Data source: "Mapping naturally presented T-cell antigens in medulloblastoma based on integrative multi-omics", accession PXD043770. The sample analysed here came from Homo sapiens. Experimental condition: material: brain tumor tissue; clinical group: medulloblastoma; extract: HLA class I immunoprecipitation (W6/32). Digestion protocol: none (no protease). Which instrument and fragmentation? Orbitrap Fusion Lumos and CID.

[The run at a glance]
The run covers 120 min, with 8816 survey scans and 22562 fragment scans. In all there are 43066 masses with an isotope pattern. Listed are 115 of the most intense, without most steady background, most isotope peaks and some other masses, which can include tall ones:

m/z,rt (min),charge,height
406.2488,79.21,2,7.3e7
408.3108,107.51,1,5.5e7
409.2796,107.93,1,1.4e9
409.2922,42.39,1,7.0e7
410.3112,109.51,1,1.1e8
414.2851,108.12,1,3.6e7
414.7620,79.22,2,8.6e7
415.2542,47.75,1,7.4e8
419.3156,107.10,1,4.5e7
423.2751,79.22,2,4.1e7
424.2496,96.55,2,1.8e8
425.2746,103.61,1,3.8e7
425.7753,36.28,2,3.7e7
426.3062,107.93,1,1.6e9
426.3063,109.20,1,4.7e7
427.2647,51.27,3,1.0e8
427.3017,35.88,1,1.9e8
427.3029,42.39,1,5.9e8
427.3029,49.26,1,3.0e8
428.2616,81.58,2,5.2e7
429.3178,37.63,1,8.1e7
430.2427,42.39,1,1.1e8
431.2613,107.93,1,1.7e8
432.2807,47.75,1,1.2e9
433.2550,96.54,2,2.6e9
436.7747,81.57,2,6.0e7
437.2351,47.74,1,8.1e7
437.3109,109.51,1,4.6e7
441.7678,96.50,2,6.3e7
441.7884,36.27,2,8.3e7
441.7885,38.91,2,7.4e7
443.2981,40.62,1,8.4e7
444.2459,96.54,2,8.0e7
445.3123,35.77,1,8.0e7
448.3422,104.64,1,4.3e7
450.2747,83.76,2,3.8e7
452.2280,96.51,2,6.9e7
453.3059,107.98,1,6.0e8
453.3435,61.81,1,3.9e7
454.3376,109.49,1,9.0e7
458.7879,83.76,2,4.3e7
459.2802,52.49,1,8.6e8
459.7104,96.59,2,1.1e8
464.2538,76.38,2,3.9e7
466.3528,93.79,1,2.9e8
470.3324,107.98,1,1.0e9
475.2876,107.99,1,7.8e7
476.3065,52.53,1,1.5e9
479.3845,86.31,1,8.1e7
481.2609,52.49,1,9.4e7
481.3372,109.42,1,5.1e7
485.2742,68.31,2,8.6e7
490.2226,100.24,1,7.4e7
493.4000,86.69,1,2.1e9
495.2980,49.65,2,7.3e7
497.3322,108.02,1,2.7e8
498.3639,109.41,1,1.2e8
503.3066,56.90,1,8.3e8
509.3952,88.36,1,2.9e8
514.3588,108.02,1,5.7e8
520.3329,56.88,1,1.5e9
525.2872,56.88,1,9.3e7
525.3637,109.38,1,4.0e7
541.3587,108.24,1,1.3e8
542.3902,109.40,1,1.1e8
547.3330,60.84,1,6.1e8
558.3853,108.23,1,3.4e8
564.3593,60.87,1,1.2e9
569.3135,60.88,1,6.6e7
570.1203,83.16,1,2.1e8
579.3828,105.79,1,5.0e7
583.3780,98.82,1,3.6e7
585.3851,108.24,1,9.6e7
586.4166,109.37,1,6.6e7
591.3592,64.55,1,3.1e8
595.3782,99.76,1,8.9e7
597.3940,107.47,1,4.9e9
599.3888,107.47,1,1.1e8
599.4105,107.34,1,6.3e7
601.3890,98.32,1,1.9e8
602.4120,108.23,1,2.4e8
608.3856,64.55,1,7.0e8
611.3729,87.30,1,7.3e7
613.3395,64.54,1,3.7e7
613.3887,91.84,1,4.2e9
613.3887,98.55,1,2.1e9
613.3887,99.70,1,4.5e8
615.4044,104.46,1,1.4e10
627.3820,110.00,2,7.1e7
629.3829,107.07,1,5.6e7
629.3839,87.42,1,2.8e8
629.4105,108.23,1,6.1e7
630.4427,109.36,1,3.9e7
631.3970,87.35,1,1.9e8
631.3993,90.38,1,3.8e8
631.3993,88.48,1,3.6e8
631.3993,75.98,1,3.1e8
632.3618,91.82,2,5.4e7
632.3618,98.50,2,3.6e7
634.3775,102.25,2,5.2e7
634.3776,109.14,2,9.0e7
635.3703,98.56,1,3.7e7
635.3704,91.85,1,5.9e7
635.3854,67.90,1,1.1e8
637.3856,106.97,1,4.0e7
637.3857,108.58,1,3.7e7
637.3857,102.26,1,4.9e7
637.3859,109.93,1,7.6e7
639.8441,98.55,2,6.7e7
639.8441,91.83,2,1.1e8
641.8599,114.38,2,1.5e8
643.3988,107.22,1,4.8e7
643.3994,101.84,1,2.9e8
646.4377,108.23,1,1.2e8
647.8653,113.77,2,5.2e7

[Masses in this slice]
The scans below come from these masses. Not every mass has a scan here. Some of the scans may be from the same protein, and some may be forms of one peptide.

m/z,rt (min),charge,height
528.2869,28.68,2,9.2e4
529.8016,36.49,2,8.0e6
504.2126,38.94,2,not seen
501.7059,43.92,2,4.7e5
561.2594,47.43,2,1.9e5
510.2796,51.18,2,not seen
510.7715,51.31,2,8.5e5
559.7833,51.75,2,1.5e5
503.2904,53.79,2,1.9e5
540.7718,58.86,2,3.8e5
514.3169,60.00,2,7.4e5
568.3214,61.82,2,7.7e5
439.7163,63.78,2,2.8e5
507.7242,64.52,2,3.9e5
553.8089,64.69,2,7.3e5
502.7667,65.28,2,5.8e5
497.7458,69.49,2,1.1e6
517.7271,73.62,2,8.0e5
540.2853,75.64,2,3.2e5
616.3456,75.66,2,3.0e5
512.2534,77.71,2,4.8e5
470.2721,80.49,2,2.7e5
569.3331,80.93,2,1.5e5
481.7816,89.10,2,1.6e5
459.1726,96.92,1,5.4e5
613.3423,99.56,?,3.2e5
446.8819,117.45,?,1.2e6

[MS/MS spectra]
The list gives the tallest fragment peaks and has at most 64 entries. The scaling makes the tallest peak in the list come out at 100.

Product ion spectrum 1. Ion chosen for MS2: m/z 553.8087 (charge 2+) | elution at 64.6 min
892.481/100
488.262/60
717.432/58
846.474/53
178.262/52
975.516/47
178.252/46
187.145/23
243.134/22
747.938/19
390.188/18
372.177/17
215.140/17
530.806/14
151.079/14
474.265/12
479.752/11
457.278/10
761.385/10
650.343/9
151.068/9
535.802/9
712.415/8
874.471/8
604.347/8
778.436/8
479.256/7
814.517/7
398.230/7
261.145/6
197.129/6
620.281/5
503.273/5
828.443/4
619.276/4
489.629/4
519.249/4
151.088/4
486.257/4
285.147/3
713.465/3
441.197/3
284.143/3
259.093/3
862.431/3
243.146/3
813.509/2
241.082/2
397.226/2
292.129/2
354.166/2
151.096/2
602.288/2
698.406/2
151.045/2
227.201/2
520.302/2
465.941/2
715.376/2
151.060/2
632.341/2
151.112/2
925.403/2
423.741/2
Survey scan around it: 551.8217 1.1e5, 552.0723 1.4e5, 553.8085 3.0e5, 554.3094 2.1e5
Proposed sequence: TLNKFIEEL, very high
Source protein: Protein tyrosine phosphatase type IVA 1 (PTP4A1, Q93096)
What each peak is:
261.145,y2
390.188,y3
503.273,y4
650.343,y5
778.436,y6
892.481,y7
215.140,b2
457.278,b4
604.347,b5
717.432,b6
846.474,b7
423.741,b7^2
975.516,b8
488.262,b8^2
243.134,y2-18
372.177,y3-18
874.471,y7-18
197.129,b2-18
479.256,b8-18^2
479.752,b8-17^2
187.145,a2
241.082,internal EE-18
243.146,internal NK
259.093,internal EE
519.249,internal FIEE

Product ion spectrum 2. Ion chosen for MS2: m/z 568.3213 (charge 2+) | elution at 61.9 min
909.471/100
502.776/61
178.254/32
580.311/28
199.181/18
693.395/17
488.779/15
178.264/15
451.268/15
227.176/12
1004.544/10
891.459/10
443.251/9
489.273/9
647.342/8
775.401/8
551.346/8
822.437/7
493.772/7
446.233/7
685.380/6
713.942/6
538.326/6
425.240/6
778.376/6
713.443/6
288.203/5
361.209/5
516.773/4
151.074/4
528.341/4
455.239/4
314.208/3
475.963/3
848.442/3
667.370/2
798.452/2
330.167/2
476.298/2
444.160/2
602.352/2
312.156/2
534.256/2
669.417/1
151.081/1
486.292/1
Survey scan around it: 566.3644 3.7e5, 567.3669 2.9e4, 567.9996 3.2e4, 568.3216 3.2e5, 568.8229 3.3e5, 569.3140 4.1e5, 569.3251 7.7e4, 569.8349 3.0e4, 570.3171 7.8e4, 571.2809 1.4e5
Proposed sequence: LISEIEYRL, very high
Source protein: Palladin (PALLD, Q8WX93)
What each peak is:
288.203,y2
451.268,y3
580.311,y4
693.395,y5
822.437,y6
909.471,y7
455.239,y7^2
227.176,b2
314.208,b3
443.251,b4
685.380,b6
848.442,b7
1004.544,b8
502.776,b8^2
891.459,y7-18
446.233,y7-18^2
425.240,b4-18
538.326,b5-18
667.370,b6-18
493.772,b8-18^2
199.181,a2
312.156,internal ISE-18
330.167,internal ISE

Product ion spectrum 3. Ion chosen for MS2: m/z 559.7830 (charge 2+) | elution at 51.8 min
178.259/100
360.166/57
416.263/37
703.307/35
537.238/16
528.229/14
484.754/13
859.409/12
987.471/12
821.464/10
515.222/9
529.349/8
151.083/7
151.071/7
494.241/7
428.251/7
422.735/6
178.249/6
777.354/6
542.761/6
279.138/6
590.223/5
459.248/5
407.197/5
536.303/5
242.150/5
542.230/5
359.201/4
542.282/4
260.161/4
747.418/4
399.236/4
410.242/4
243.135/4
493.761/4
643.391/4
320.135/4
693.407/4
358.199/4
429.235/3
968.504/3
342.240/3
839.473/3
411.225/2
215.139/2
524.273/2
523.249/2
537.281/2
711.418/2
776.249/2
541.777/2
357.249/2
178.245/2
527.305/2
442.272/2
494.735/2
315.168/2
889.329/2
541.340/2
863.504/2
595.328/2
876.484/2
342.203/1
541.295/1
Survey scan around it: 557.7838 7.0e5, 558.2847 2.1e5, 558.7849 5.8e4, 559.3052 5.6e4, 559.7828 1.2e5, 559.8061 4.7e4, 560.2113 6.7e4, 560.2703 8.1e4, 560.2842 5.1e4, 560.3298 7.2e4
Proposed sequence: (pyro)-QYSNNIRQL, very high
Source protein: Ubiquitin-like modifier-activating enzyme 1 (UBA1, P22314)
What each peak is:
260.161,y2
416.263,y3
529.349,y4
643.391,y5
422.735,y7^2
590.223,b5
703.307,b6
859.409,b7
987.471,b8
494.241,b8^2
242.150,y2-18
243.135,y2-17
399.236,y3-17

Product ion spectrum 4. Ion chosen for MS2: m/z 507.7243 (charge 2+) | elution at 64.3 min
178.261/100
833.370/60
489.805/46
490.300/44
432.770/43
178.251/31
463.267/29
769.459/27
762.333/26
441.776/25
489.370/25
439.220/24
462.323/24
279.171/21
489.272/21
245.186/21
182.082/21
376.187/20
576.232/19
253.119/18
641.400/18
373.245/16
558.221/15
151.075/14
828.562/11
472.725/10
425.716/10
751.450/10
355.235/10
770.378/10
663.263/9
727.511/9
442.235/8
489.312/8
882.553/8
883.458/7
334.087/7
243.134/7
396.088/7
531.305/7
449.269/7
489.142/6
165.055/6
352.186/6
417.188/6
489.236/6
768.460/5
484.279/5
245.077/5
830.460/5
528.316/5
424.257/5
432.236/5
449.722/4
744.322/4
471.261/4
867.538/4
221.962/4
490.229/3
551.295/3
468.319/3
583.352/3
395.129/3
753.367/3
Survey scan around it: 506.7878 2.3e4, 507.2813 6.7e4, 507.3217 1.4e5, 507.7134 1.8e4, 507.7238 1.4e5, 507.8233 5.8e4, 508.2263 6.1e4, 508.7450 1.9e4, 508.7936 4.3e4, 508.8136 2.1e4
Proposed sequence: DEPSFSVAY, very high
Source protein: Eukaryotic translation initiation factor 4 gamma 3 (EIF4G3, O43432)
What each peak is:
182.082,y1
253.119,y2
352.186,y3
439.220,y4
770.378,y7
245.077,b2
576.232,b5
663.263,b6
762.333,b7
833.370,b8
558.221,b5-18
744.322,b7-18
Likely also present: GQTKLLQLL [z=2] - y2 245.186, y3 373.245, b5 528.316, b6 641.400, y6 727.511, b7 769.459, y7 828.562

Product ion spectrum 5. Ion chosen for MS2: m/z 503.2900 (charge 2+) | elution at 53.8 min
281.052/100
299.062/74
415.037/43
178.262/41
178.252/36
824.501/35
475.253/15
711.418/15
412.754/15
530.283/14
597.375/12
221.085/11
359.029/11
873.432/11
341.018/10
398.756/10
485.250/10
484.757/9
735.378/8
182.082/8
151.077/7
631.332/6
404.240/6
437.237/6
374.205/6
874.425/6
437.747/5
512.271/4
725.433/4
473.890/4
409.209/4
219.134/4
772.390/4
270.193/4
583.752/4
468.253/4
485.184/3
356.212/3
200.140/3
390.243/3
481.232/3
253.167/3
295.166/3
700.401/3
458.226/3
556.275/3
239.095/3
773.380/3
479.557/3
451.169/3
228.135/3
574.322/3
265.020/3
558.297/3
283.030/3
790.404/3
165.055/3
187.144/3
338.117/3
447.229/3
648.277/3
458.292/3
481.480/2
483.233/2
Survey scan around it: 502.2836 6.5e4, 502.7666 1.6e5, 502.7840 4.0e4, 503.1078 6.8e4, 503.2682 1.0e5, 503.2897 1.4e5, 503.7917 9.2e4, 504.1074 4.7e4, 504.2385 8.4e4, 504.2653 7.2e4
Proposed sequence: IDRLVNIY, moderate
Source protein: 5'-3' exoribonuclease 2 (XRN2, Q9H0D6), if the peptide is right
What each peak is:
182.082,y1
295.166,y2
409.209,y3
597.375,b5
711.418,b6
356.212,b6^2
824.501,b7
412.754,b7^2
437.747,y7-18^2
404.240,b7-17^2
Likely also present: TLSEVTNQL [z=2] - y3 374.205, y4 475.253, b5 530.283, y5 574.322, b6 631.332, b8 873.432

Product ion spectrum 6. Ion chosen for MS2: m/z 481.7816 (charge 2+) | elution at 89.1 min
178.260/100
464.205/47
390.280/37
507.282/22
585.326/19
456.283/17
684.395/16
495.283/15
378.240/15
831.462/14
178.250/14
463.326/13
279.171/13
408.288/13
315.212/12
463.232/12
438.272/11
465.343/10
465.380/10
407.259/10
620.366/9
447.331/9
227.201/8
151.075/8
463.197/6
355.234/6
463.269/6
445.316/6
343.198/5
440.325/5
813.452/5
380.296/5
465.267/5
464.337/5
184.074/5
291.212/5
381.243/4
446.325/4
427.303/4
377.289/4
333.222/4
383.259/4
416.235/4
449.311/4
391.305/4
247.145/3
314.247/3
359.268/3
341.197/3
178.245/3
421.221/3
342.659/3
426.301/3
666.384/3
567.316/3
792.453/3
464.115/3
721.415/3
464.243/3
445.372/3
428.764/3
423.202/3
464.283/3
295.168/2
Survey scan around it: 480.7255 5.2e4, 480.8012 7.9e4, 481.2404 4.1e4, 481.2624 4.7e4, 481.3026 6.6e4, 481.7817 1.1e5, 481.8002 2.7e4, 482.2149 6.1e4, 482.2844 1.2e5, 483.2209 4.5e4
Proposed sequence: GIATIEVFL, very high
Source protein: NEDD8 ultimate buster 1 (NUB1, Q9Y5A7)
What each peak is:
279.171,y2
378.240,y3
507.282,y4
620.366,y5
721.415,y6
792.453,y7
343.198,b4
456.283,b5
585.326,b6
684.395,b7
831.462,b8
438.272,b5-18
567.316,b6-18
666.384,b7-18
813.452,b8-18

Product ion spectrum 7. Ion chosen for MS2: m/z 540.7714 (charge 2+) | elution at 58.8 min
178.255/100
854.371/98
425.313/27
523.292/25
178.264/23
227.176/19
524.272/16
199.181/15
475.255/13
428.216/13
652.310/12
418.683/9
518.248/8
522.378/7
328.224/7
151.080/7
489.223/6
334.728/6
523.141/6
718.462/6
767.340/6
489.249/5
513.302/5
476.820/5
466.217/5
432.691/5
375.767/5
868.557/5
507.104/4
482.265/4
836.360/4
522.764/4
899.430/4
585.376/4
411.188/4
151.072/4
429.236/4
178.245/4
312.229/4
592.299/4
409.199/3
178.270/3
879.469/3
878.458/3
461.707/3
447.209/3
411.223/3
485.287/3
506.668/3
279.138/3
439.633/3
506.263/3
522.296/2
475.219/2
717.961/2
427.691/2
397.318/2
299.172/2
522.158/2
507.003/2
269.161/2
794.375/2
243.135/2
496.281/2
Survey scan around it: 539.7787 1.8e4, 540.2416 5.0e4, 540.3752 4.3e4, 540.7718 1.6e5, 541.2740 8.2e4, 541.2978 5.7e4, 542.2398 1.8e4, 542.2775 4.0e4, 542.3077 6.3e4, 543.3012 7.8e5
Proposed sequence: LLSDYGYHL, very high
Source protein: DNA-directed RNA polymerase II subunit RPB2 (POLR2B, P30876)
What each peak is:
269.161,y2
489.249,y4
652.310,y5
767.340,y6
854.371,y7
427.691,y7^2
227.176,b2
429.236,b4
592.299,b5
475.219,b8^2
836.360,y7-18
418.683,y7-18^2
411.223,b4-18
794.375,b7-18
466.217,b8-18^2
199.181,a2

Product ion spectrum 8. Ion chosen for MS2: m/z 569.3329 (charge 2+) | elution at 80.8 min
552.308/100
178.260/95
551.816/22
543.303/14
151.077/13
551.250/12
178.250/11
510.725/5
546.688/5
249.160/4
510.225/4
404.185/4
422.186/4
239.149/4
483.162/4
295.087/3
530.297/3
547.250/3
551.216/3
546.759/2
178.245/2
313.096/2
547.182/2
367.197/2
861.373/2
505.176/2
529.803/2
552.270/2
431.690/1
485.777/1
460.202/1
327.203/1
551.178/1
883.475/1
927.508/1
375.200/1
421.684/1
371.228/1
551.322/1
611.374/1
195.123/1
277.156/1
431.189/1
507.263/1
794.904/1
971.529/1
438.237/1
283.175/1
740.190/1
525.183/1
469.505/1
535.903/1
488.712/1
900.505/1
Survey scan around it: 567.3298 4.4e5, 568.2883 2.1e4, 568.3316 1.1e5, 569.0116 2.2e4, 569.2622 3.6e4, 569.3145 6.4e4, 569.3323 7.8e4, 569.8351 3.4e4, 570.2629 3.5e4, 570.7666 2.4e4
Proposed sequence: unknown

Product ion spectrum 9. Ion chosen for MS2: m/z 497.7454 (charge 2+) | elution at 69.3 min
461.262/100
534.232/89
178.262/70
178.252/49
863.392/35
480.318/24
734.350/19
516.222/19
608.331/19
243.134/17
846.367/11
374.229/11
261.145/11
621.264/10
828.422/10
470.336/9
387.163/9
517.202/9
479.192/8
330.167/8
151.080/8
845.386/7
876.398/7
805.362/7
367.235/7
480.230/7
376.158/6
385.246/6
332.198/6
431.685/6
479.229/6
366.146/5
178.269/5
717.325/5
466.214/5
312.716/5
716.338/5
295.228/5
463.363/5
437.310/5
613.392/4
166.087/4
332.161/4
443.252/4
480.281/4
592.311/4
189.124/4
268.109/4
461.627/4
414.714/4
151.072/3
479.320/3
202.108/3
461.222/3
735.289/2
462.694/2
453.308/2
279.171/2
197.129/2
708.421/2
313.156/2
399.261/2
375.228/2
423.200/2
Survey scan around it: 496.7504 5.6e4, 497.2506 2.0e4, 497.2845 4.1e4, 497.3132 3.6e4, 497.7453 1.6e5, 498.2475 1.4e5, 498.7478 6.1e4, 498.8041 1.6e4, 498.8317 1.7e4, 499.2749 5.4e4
Proposed sequence: GQNSFSLEL, very high
Source protein: Palladin (PALLD, Q8WX93) (or a close relative)
What each peak is:
261.145,y2
374.229,y3
461.262,y4
608.331,y5
387.163,b4
534.232,b5
621.264,b6
734.350,b7
863.392,b8
243.134,y2-18
443.252,y4-18
516.222,b5-18
517.202,b5-17
716.338,b7-18
717.325,b7-17
845.386,b8-18
846.367,b8-17
330.167,internal SLE

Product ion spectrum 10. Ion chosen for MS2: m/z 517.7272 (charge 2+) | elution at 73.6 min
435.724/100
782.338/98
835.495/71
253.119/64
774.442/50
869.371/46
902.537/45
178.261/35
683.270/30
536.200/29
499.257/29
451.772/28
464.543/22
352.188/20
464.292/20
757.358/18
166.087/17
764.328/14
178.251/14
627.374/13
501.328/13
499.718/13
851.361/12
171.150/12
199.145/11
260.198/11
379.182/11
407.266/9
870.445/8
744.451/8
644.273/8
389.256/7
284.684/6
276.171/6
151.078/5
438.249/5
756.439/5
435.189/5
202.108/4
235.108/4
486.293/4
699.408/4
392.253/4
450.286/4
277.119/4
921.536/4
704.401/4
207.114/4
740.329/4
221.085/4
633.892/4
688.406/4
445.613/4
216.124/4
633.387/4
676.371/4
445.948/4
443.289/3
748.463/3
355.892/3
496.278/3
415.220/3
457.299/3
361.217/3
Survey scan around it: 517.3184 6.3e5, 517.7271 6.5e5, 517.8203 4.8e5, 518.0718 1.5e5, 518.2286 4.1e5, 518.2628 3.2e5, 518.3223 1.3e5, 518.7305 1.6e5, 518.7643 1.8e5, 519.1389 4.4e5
Proposed sequence: FESGDFVSF, very high
Source protein: Ubiquitin-like modifier-activating enzyme 1 (UBA1, P22314)
What each peak is:
166.087,y1
253.119,y2
352.188,y3
499.257,y4
277.119,b2
536.200,b5
683.270,b6
782.338,b7
869.371,b8
235.108,y2-18
740.329,y7-18
764.328,b7-18
851.361,b8-18
Likely also present: VVSDILFKI [z=2] - b2 199.145, y2 260.198, y3 407.266, b6 627.374, y6 748.463, b7 774.442, y7 835.495, b8 902.537

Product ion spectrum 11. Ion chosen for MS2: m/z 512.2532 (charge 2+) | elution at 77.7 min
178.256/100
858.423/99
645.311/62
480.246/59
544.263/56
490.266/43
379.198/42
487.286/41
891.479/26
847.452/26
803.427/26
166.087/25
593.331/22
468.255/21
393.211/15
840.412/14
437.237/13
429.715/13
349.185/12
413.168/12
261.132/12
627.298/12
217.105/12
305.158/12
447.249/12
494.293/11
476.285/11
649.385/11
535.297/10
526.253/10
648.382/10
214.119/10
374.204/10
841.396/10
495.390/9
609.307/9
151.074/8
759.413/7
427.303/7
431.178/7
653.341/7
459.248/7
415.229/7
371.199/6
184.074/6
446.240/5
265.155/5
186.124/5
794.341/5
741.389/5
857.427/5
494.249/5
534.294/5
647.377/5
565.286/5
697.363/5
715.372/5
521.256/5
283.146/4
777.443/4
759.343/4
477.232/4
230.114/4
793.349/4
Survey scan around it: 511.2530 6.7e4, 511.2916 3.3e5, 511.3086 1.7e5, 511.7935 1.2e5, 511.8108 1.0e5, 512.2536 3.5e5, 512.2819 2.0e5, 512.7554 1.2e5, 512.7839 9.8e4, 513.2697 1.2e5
Proposed sequence: DESVLTNVF, very high
Source protein: FAS-associated factor 1 (FAF1, Q9UNN5)
What each peak is:
166.087,y1
265.155,y2
379.198,y3
480.246,y4
593.331,y5
431.178,b4
544.263,b5
645.311,b6
858.423,b8
413.168,b4-18
526.253,b5-18
627.298,b6-18
840.412,b8-18
841.396,b8-17
186.124,internal NV-28
214.119,internal NV
Likely also present: FLSSVIQNL [z=2] - y3 374.204, y4 487.286, b5 534.294, b6 647.377

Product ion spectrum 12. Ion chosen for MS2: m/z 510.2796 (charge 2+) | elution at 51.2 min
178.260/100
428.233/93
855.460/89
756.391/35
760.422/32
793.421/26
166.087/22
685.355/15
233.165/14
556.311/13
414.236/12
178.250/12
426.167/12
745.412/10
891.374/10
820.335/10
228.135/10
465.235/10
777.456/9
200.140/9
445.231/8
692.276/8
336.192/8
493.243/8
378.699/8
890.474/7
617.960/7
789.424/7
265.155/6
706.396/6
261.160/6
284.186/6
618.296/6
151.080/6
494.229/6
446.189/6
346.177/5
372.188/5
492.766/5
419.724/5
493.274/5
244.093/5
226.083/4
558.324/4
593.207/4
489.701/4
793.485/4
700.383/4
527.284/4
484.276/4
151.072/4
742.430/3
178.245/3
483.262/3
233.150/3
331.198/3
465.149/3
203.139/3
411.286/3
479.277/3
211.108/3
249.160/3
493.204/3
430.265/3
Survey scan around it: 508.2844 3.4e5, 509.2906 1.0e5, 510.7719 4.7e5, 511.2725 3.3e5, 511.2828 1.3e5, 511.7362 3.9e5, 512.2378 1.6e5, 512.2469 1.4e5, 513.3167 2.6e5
Proposed sequence: NEKALEAVF-(amid), very high
Source protein: RNA-binding motif protein, X chromosome (RBMX, P38159)
What each peak is:
244.093,b2
372.188,b3
556.311,b5
685.355,b6
756.391,b7
378.699,b7^2
855.460,b8
428.233,b8^2
226.083,b2-18
419.724,b8-17^2

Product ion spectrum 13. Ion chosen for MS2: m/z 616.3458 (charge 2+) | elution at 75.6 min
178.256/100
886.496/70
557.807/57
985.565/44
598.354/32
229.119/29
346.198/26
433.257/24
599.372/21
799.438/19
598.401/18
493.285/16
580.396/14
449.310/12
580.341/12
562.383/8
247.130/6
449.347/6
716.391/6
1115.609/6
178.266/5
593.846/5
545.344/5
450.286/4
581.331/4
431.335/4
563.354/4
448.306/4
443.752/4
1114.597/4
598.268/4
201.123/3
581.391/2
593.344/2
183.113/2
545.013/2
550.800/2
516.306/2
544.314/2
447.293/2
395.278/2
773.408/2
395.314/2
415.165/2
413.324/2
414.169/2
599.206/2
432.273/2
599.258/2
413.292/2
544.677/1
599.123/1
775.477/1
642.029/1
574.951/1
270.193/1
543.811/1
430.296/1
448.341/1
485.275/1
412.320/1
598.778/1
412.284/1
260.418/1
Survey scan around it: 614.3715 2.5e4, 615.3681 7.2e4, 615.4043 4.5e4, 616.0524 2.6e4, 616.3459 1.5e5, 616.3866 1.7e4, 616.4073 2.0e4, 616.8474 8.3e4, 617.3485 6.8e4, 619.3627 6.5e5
Proposed sequence: RLYPWGIVEV, very high
Source protein: Septin-4 (SEPTIN4, O43236) (or a close relative)
What each peak is:
247.130,y2
346.198,y3
516.306,y5
799.438,y7
270.193,b2
433.257,b3
716.391,b5
773.408,b6
886.496,b7
443.752,b7^2
985.565,b8
493.285,b8^2
557.807,b9^2
229.119,y2-18

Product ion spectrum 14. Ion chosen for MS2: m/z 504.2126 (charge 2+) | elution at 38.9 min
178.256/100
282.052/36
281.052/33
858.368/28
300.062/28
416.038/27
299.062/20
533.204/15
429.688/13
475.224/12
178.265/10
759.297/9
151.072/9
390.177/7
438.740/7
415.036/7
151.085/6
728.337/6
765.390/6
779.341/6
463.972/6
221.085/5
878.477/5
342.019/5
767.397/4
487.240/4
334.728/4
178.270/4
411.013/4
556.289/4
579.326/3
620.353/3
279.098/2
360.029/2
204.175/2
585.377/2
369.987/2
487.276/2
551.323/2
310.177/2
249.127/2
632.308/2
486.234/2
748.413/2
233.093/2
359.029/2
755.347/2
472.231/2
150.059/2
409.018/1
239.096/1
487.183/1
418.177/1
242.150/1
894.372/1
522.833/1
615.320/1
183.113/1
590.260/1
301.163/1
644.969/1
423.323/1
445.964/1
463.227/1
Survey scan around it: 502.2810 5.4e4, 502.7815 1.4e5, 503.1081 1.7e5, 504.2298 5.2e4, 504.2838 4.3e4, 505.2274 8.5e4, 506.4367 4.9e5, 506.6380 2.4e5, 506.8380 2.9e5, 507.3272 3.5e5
Proposed sequence: AAM(ox)QDPEVM, high
Source protein: Putative protein FAM10A5 (ST13P5, Q8NFI4) (or a close relative)
What each peak is:
150.059,y1
249.127,y2
475.224,y4
418.177,b4
533.204,b5
759.297,b7
858.368,b8

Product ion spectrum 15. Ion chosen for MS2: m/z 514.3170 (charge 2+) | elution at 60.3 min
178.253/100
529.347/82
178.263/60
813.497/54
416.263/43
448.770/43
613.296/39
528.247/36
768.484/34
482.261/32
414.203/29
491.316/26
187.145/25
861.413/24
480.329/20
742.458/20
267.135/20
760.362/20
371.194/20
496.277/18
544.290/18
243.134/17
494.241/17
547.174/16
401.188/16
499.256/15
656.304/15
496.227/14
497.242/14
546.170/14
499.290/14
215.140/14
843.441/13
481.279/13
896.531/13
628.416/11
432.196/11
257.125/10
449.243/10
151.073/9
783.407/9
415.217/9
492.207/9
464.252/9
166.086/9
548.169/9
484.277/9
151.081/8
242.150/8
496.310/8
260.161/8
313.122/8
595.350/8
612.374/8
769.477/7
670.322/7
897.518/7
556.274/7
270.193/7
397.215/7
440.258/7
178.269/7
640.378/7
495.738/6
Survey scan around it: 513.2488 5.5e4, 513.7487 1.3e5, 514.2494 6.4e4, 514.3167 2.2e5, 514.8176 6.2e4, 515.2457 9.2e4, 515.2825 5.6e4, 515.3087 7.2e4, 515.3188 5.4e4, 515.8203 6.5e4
Proposed sequence: TLANVIRQL, very high
Source protein: Actin-binding protein WASF2 (WASF2, Q9Y6W5)
What each peak is:
260.161,y2
416.263,y3
529.347,y4
628.416,y5
742.458,y6
813.497,y7
215.140,b2
499.290,b5
612.374,b6
896.531,b8
448.770,b8^2
242.150,y2-18
243.134,y2-17
481.279,b5-18
482.261,b5-17
595.350,b6-17
440.258,b8-17^2
187.145,a2

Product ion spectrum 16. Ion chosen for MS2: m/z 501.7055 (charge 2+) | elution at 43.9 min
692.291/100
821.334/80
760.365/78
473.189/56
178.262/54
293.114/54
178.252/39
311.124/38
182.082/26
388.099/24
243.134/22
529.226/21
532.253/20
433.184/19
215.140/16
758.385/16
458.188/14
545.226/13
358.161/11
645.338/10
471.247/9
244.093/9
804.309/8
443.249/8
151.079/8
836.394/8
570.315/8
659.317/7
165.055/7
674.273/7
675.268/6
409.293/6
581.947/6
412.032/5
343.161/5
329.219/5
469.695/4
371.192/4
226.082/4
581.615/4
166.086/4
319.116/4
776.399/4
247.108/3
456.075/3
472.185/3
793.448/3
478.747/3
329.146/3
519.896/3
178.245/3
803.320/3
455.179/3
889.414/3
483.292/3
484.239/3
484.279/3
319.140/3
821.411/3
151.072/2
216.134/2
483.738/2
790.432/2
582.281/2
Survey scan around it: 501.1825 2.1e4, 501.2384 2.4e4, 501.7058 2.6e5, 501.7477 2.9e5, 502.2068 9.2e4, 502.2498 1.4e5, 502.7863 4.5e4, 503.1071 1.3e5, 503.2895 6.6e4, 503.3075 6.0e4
Proposed sequence: NDVEAYEY, very high
Source protein: NEDD8 ultimate buster 1 (NUB1, Q9Y5A7)
What each peak is:
182.082,y1
311.124,y2
545.226,y4
674.273,y5
329.146,b3
458.188,b4
529.226,b5
692.291,b6
821.334,b7
293.114,y2-18
675.268,b6-17
803.320,b7-18
804.309,b7-17
Likely also present: LEDLVNHY [z=2] - b2 243.134, y2 319.140, b3 358.161, y3 433.184, b4 471.247, y4 532.253, b5 570.315, y5 645.338, y6 760.365, b7 821.411

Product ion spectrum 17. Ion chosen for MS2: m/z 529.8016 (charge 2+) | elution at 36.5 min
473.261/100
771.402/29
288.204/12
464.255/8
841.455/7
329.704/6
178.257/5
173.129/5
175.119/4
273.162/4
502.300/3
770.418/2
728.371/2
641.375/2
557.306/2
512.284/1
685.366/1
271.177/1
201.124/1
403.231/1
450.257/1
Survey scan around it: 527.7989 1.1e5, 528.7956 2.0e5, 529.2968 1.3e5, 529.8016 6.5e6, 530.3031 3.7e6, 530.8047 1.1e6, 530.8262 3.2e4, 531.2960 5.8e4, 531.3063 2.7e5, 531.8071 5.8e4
Proposed sequence: SLAERVDRL, very high
Source protein: Actin-binding protein WASF2 (WASF2, Q9Y6W5)
What each peak is:
288.204,y2
403.231,y3
502.300,y4
329.704,y5^2
201.124,b2
557.306,b5
771.402,b7
464.255,b8^2
271.177,y2-17
641.375,y5-17
770.418,y6-17
841.455,y7-17
173.129,a2

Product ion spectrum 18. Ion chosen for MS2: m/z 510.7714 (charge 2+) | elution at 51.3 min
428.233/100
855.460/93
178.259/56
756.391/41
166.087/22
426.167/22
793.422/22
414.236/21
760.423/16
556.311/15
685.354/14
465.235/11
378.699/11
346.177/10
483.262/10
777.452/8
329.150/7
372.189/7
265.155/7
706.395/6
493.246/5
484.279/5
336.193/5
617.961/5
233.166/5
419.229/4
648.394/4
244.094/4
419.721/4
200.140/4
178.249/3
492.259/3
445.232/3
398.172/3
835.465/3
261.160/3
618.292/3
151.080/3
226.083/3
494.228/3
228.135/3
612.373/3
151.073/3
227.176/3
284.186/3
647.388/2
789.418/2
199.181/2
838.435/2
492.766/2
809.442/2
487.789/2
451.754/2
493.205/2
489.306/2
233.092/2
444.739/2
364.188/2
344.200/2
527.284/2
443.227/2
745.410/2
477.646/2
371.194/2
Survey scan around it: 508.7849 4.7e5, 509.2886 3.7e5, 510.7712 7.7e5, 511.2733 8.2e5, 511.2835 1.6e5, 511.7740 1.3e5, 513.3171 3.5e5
Compared with scan 12, the neutral mass is about 0.98 Da heavier. Shared peaks include that scan's b2, b3, b5, b6, b7, b7^2, b8 and b8^2.
Proposed sequence: NEKALEAVF, very high
Source protein: RNA-binding motif protein, X chromosome (RBMX, P38159)
What each peak is:
166.087,y1
265.155,y2
336.193,y3
465.235,y4
777.452,y7
244.094,b2
372.189,b3
443.227,b4
556.311,b5
685.354,b6
756.391,b7
378.699,b7^2
855.460,b8
428.233,b8^2
760.423,y7-17
226.083,b2-18
838.435,b8-17
419.229,b8-18^2
419.721,b8-17^2
200.140,internal KA

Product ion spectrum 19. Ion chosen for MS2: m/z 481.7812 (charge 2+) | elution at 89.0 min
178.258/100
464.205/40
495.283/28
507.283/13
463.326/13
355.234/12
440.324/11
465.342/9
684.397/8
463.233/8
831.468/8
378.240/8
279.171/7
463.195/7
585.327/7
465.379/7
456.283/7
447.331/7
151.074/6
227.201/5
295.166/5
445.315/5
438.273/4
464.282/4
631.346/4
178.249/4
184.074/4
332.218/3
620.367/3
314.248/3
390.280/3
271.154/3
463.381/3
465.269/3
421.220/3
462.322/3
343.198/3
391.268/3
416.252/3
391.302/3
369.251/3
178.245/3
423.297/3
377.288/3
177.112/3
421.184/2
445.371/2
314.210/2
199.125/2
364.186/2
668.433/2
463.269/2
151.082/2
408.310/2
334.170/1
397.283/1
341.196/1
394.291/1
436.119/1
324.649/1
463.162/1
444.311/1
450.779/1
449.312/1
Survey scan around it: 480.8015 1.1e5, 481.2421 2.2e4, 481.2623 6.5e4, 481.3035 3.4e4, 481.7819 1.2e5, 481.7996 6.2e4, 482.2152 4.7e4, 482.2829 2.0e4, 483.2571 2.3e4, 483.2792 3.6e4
Same precursor as scan 6 and at about the same time. The peaks in common include scan 6's b5, b6, b7, b8, y2, y3, y4 and y5.
Proposed sequence: GIATIEVFL, very high
Source protein: NEDD8 ultimate buster 1 (NUB1, Q9Y5A7)
What each peak is:
279.171,y2
378.240,y3
507.283,y4
620.367,y5
343.198,b4
456.283,b5
585.327,b6
684.397,b7
831.468,b8
438.273,b5-18

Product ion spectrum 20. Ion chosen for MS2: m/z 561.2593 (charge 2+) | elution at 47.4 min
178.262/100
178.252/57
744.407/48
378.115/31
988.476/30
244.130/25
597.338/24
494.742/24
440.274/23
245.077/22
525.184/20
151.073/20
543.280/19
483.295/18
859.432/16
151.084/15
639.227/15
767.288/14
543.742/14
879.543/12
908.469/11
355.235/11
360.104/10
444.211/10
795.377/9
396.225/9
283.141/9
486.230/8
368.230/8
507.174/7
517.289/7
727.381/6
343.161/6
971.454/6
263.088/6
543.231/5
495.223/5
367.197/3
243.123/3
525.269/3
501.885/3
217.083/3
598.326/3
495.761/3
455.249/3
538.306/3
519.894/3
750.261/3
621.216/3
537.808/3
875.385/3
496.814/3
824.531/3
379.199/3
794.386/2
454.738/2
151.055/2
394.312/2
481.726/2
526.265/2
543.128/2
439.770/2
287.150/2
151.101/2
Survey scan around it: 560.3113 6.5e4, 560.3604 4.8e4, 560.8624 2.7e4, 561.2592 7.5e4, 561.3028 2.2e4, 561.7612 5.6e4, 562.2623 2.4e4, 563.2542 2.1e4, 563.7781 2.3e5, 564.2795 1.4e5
Proposed sequence: LLQQNFDED, very high
Source protein: UV excision repair protein RAD23 homolog B (RAD23B, P54727)
What each peak is:
263.088,y2
378.115,y3
525.184,y4
639.227,y5
767.288,y6
355.235,b3
483.295,b4
597.338,b5
744.407,b6
859.432,b7
988.476,b8
245.077,y2-18
360.104,y3-18
507.174,y4-18
621.216,y5-18
750.261,y6-17
727.381,b6-17
971.454,b8-17

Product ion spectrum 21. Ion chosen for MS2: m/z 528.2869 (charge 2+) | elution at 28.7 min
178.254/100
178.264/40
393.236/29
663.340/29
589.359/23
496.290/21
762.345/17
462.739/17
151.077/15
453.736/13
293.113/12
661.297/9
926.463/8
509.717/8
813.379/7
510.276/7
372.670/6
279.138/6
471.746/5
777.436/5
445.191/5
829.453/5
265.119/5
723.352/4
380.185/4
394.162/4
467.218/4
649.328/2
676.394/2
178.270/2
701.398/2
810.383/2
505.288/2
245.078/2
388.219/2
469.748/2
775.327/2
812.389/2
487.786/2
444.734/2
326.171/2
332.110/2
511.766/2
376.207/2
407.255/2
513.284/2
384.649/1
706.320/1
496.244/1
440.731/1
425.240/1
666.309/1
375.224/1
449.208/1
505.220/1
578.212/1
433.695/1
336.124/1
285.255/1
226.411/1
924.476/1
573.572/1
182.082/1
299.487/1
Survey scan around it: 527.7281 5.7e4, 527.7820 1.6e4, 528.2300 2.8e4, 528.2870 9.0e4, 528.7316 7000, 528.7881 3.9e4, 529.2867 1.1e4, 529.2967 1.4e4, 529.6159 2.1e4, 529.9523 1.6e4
Proposed sequence: RVHPVSTM(ox)I, very high
Source protein: L-lactate dehydrogenase A chain (LDHA, P00338)
What each peak is:
279.138,y2
380.185,y3
467.218,y4
663.340,y6
393.236,b3
589.359,b5
676.394,b6
777.436,b7
924.476,b8
462.739,b8^2
449.208,y4-18
375.224,b3-18
376.207,b3-17
453.736,b8-18^2
496.290,p-64^2
336.124,internal STM(ox)

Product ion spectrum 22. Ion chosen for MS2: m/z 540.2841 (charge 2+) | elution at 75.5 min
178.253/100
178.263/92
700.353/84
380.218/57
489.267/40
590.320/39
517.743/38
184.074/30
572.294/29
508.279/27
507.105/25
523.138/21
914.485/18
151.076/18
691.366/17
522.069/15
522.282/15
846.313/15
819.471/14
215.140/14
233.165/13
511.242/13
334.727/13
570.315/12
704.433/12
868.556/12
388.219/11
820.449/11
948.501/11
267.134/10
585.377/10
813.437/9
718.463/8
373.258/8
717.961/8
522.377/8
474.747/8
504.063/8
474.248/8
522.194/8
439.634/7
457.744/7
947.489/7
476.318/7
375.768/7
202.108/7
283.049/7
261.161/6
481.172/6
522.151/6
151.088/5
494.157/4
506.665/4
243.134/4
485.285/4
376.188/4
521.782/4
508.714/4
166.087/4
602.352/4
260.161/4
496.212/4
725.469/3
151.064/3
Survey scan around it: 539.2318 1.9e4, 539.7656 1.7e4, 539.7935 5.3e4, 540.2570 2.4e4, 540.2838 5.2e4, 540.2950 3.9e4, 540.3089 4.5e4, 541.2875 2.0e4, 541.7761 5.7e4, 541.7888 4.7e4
Proposed sequence: VETELQLTF, very high
Source protein: Phosphofurin acidic cluster sorting protein 1 (PACS1, Q6VY07)
What each peak is:
166.087,y1
267.134,y2
380.218,y3
508.279,y4
572.294,b5
700.353,b6
813.437,b7
914.485,b8
Likely also present: FLSELTQQL [z=2] - y2 260.161, b2 261.161, y3 388.219, y4 489.267, b5 590.320, y5 602.352, b6 691.366, b8 947.489

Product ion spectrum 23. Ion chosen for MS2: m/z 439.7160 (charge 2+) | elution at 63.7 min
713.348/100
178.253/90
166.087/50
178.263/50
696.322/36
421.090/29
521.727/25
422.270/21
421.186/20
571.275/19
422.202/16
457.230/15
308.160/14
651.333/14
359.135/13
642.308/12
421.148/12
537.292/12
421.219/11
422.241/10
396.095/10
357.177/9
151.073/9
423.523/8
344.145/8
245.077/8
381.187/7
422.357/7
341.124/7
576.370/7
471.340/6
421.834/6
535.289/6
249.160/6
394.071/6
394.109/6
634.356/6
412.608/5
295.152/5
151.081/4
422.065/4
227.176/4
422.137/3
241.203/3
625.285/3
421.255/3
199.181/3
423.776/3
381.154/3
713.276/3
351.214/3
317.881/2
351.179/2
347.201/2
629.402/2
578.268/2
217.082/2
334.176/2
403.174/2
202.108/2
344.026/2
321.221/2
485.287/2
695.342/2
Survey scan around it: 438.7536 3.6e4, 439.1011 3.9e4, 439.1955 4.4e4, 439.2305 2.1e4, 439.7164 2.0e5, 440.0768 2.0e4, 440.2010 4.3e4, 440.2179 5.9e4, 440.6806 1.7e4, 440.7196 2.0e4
Proposed sequence: DEVLNAAF, very high
Source protein: Lon protease homolog 2, peroxisomal (LONP2, Q86WA8)
What each peak is:
166.087,y1
308.160,y3
422.202,y4
535.289,y5
634.356,y6
245.077,b2
344.145,b3
457.230,b4
571.275,b5
642.308,b6
713.348,b7
625.285,b6-17
695.342,b7-18
696.322,b7-17
217.082,a2

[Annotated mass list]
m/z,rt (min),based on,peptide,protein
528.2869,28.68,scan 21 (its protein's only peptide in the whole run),RVHPVSTM(ox)I,LDHA (rests on one peptide)
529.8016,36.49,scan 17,SLAERVDRL,WASF2
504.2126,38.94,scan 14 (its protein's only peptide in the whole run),AAM(ox)QDPEVM,ST13P5 (or a close relative) (rests on one peptide)
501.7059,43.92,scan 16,NDVEAYEY,NUB1
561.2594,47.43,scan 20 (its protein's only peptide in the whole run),LLQQNFDED,RAD23B (rests on one peptide)
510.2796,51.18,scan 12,NEKALEAVF-(amid),RBMX
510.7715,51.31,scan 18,NEKALEAVF,RBMX
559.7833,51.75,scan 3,(pyro)-QYSNNIRQL,UBA1
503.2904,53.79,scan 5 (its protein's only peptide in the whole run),IDRLVNIY (uncertain),"XRN2, if the peptide is right (rests on one peptide)"
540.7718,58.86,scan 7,LLSDYGYHL,POLR2B
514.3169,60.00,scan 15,TLANVIRQL,WASF2
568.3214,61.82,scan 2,LISEIEYRL,PALLD
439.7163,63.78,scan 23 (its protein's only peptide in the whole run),DEVLNAAF,LONP2 (rests on one peptide)
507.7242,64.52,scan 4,DEPSFSVAY,EIF4G3
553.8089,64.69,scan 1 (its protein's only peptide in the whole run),TLNKFIEEL,PTP4A1 (rests on one peptide)
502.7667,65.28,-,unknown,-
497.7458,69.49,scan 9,GQNSFSLEL,PALLD (or a close relative)
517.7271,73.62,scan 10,FESGDFVSF,UBA1
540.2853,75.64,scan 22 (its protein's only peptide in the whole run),VETELQLTF,PACS1 (rests on one peptide)
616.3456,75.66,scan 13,RLYPWGIVEV,SEPTIN4 (or a close relative)
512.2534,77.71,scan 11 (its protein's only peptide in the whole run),DESVLTNVF,FAF1 (rests on one peptide)
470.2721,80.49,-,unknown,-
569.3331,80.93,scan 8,unknown,-
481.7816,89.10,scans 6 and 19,GIATIEVFL,NUB1
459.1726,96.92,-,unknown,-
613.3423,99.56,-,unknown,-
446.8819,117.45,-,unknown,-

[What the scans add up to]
- Scans 2 and 9: 2 peptides of Palladin (PALLD, Q8WX93). These scans cover residues 968-976 and 1215-1223 of its 1383 residues. 1 of the peptides could also come from a close relative.
- Scans 3 and 10: 2 peptides of Ubiquitin-like modifier-activating enzyme 1 (UBA1, P22314). These scans cover residues 242-250 and 717-725 of its 1058 residues.
- Scans 6, 16 and 19: 2 peptides of NEDD8 ultimate buster 1 (NUB1, Q9Y5A7). These scans cover residues 81-89 and 355-362 of its 615 residues.
- Scans 15 and 17: 2 peptides of Actin-binding protein WASF2 (WASF2, Q9Y6W5). These scans cover residues 32-40 and 67-75 of its 498 residues.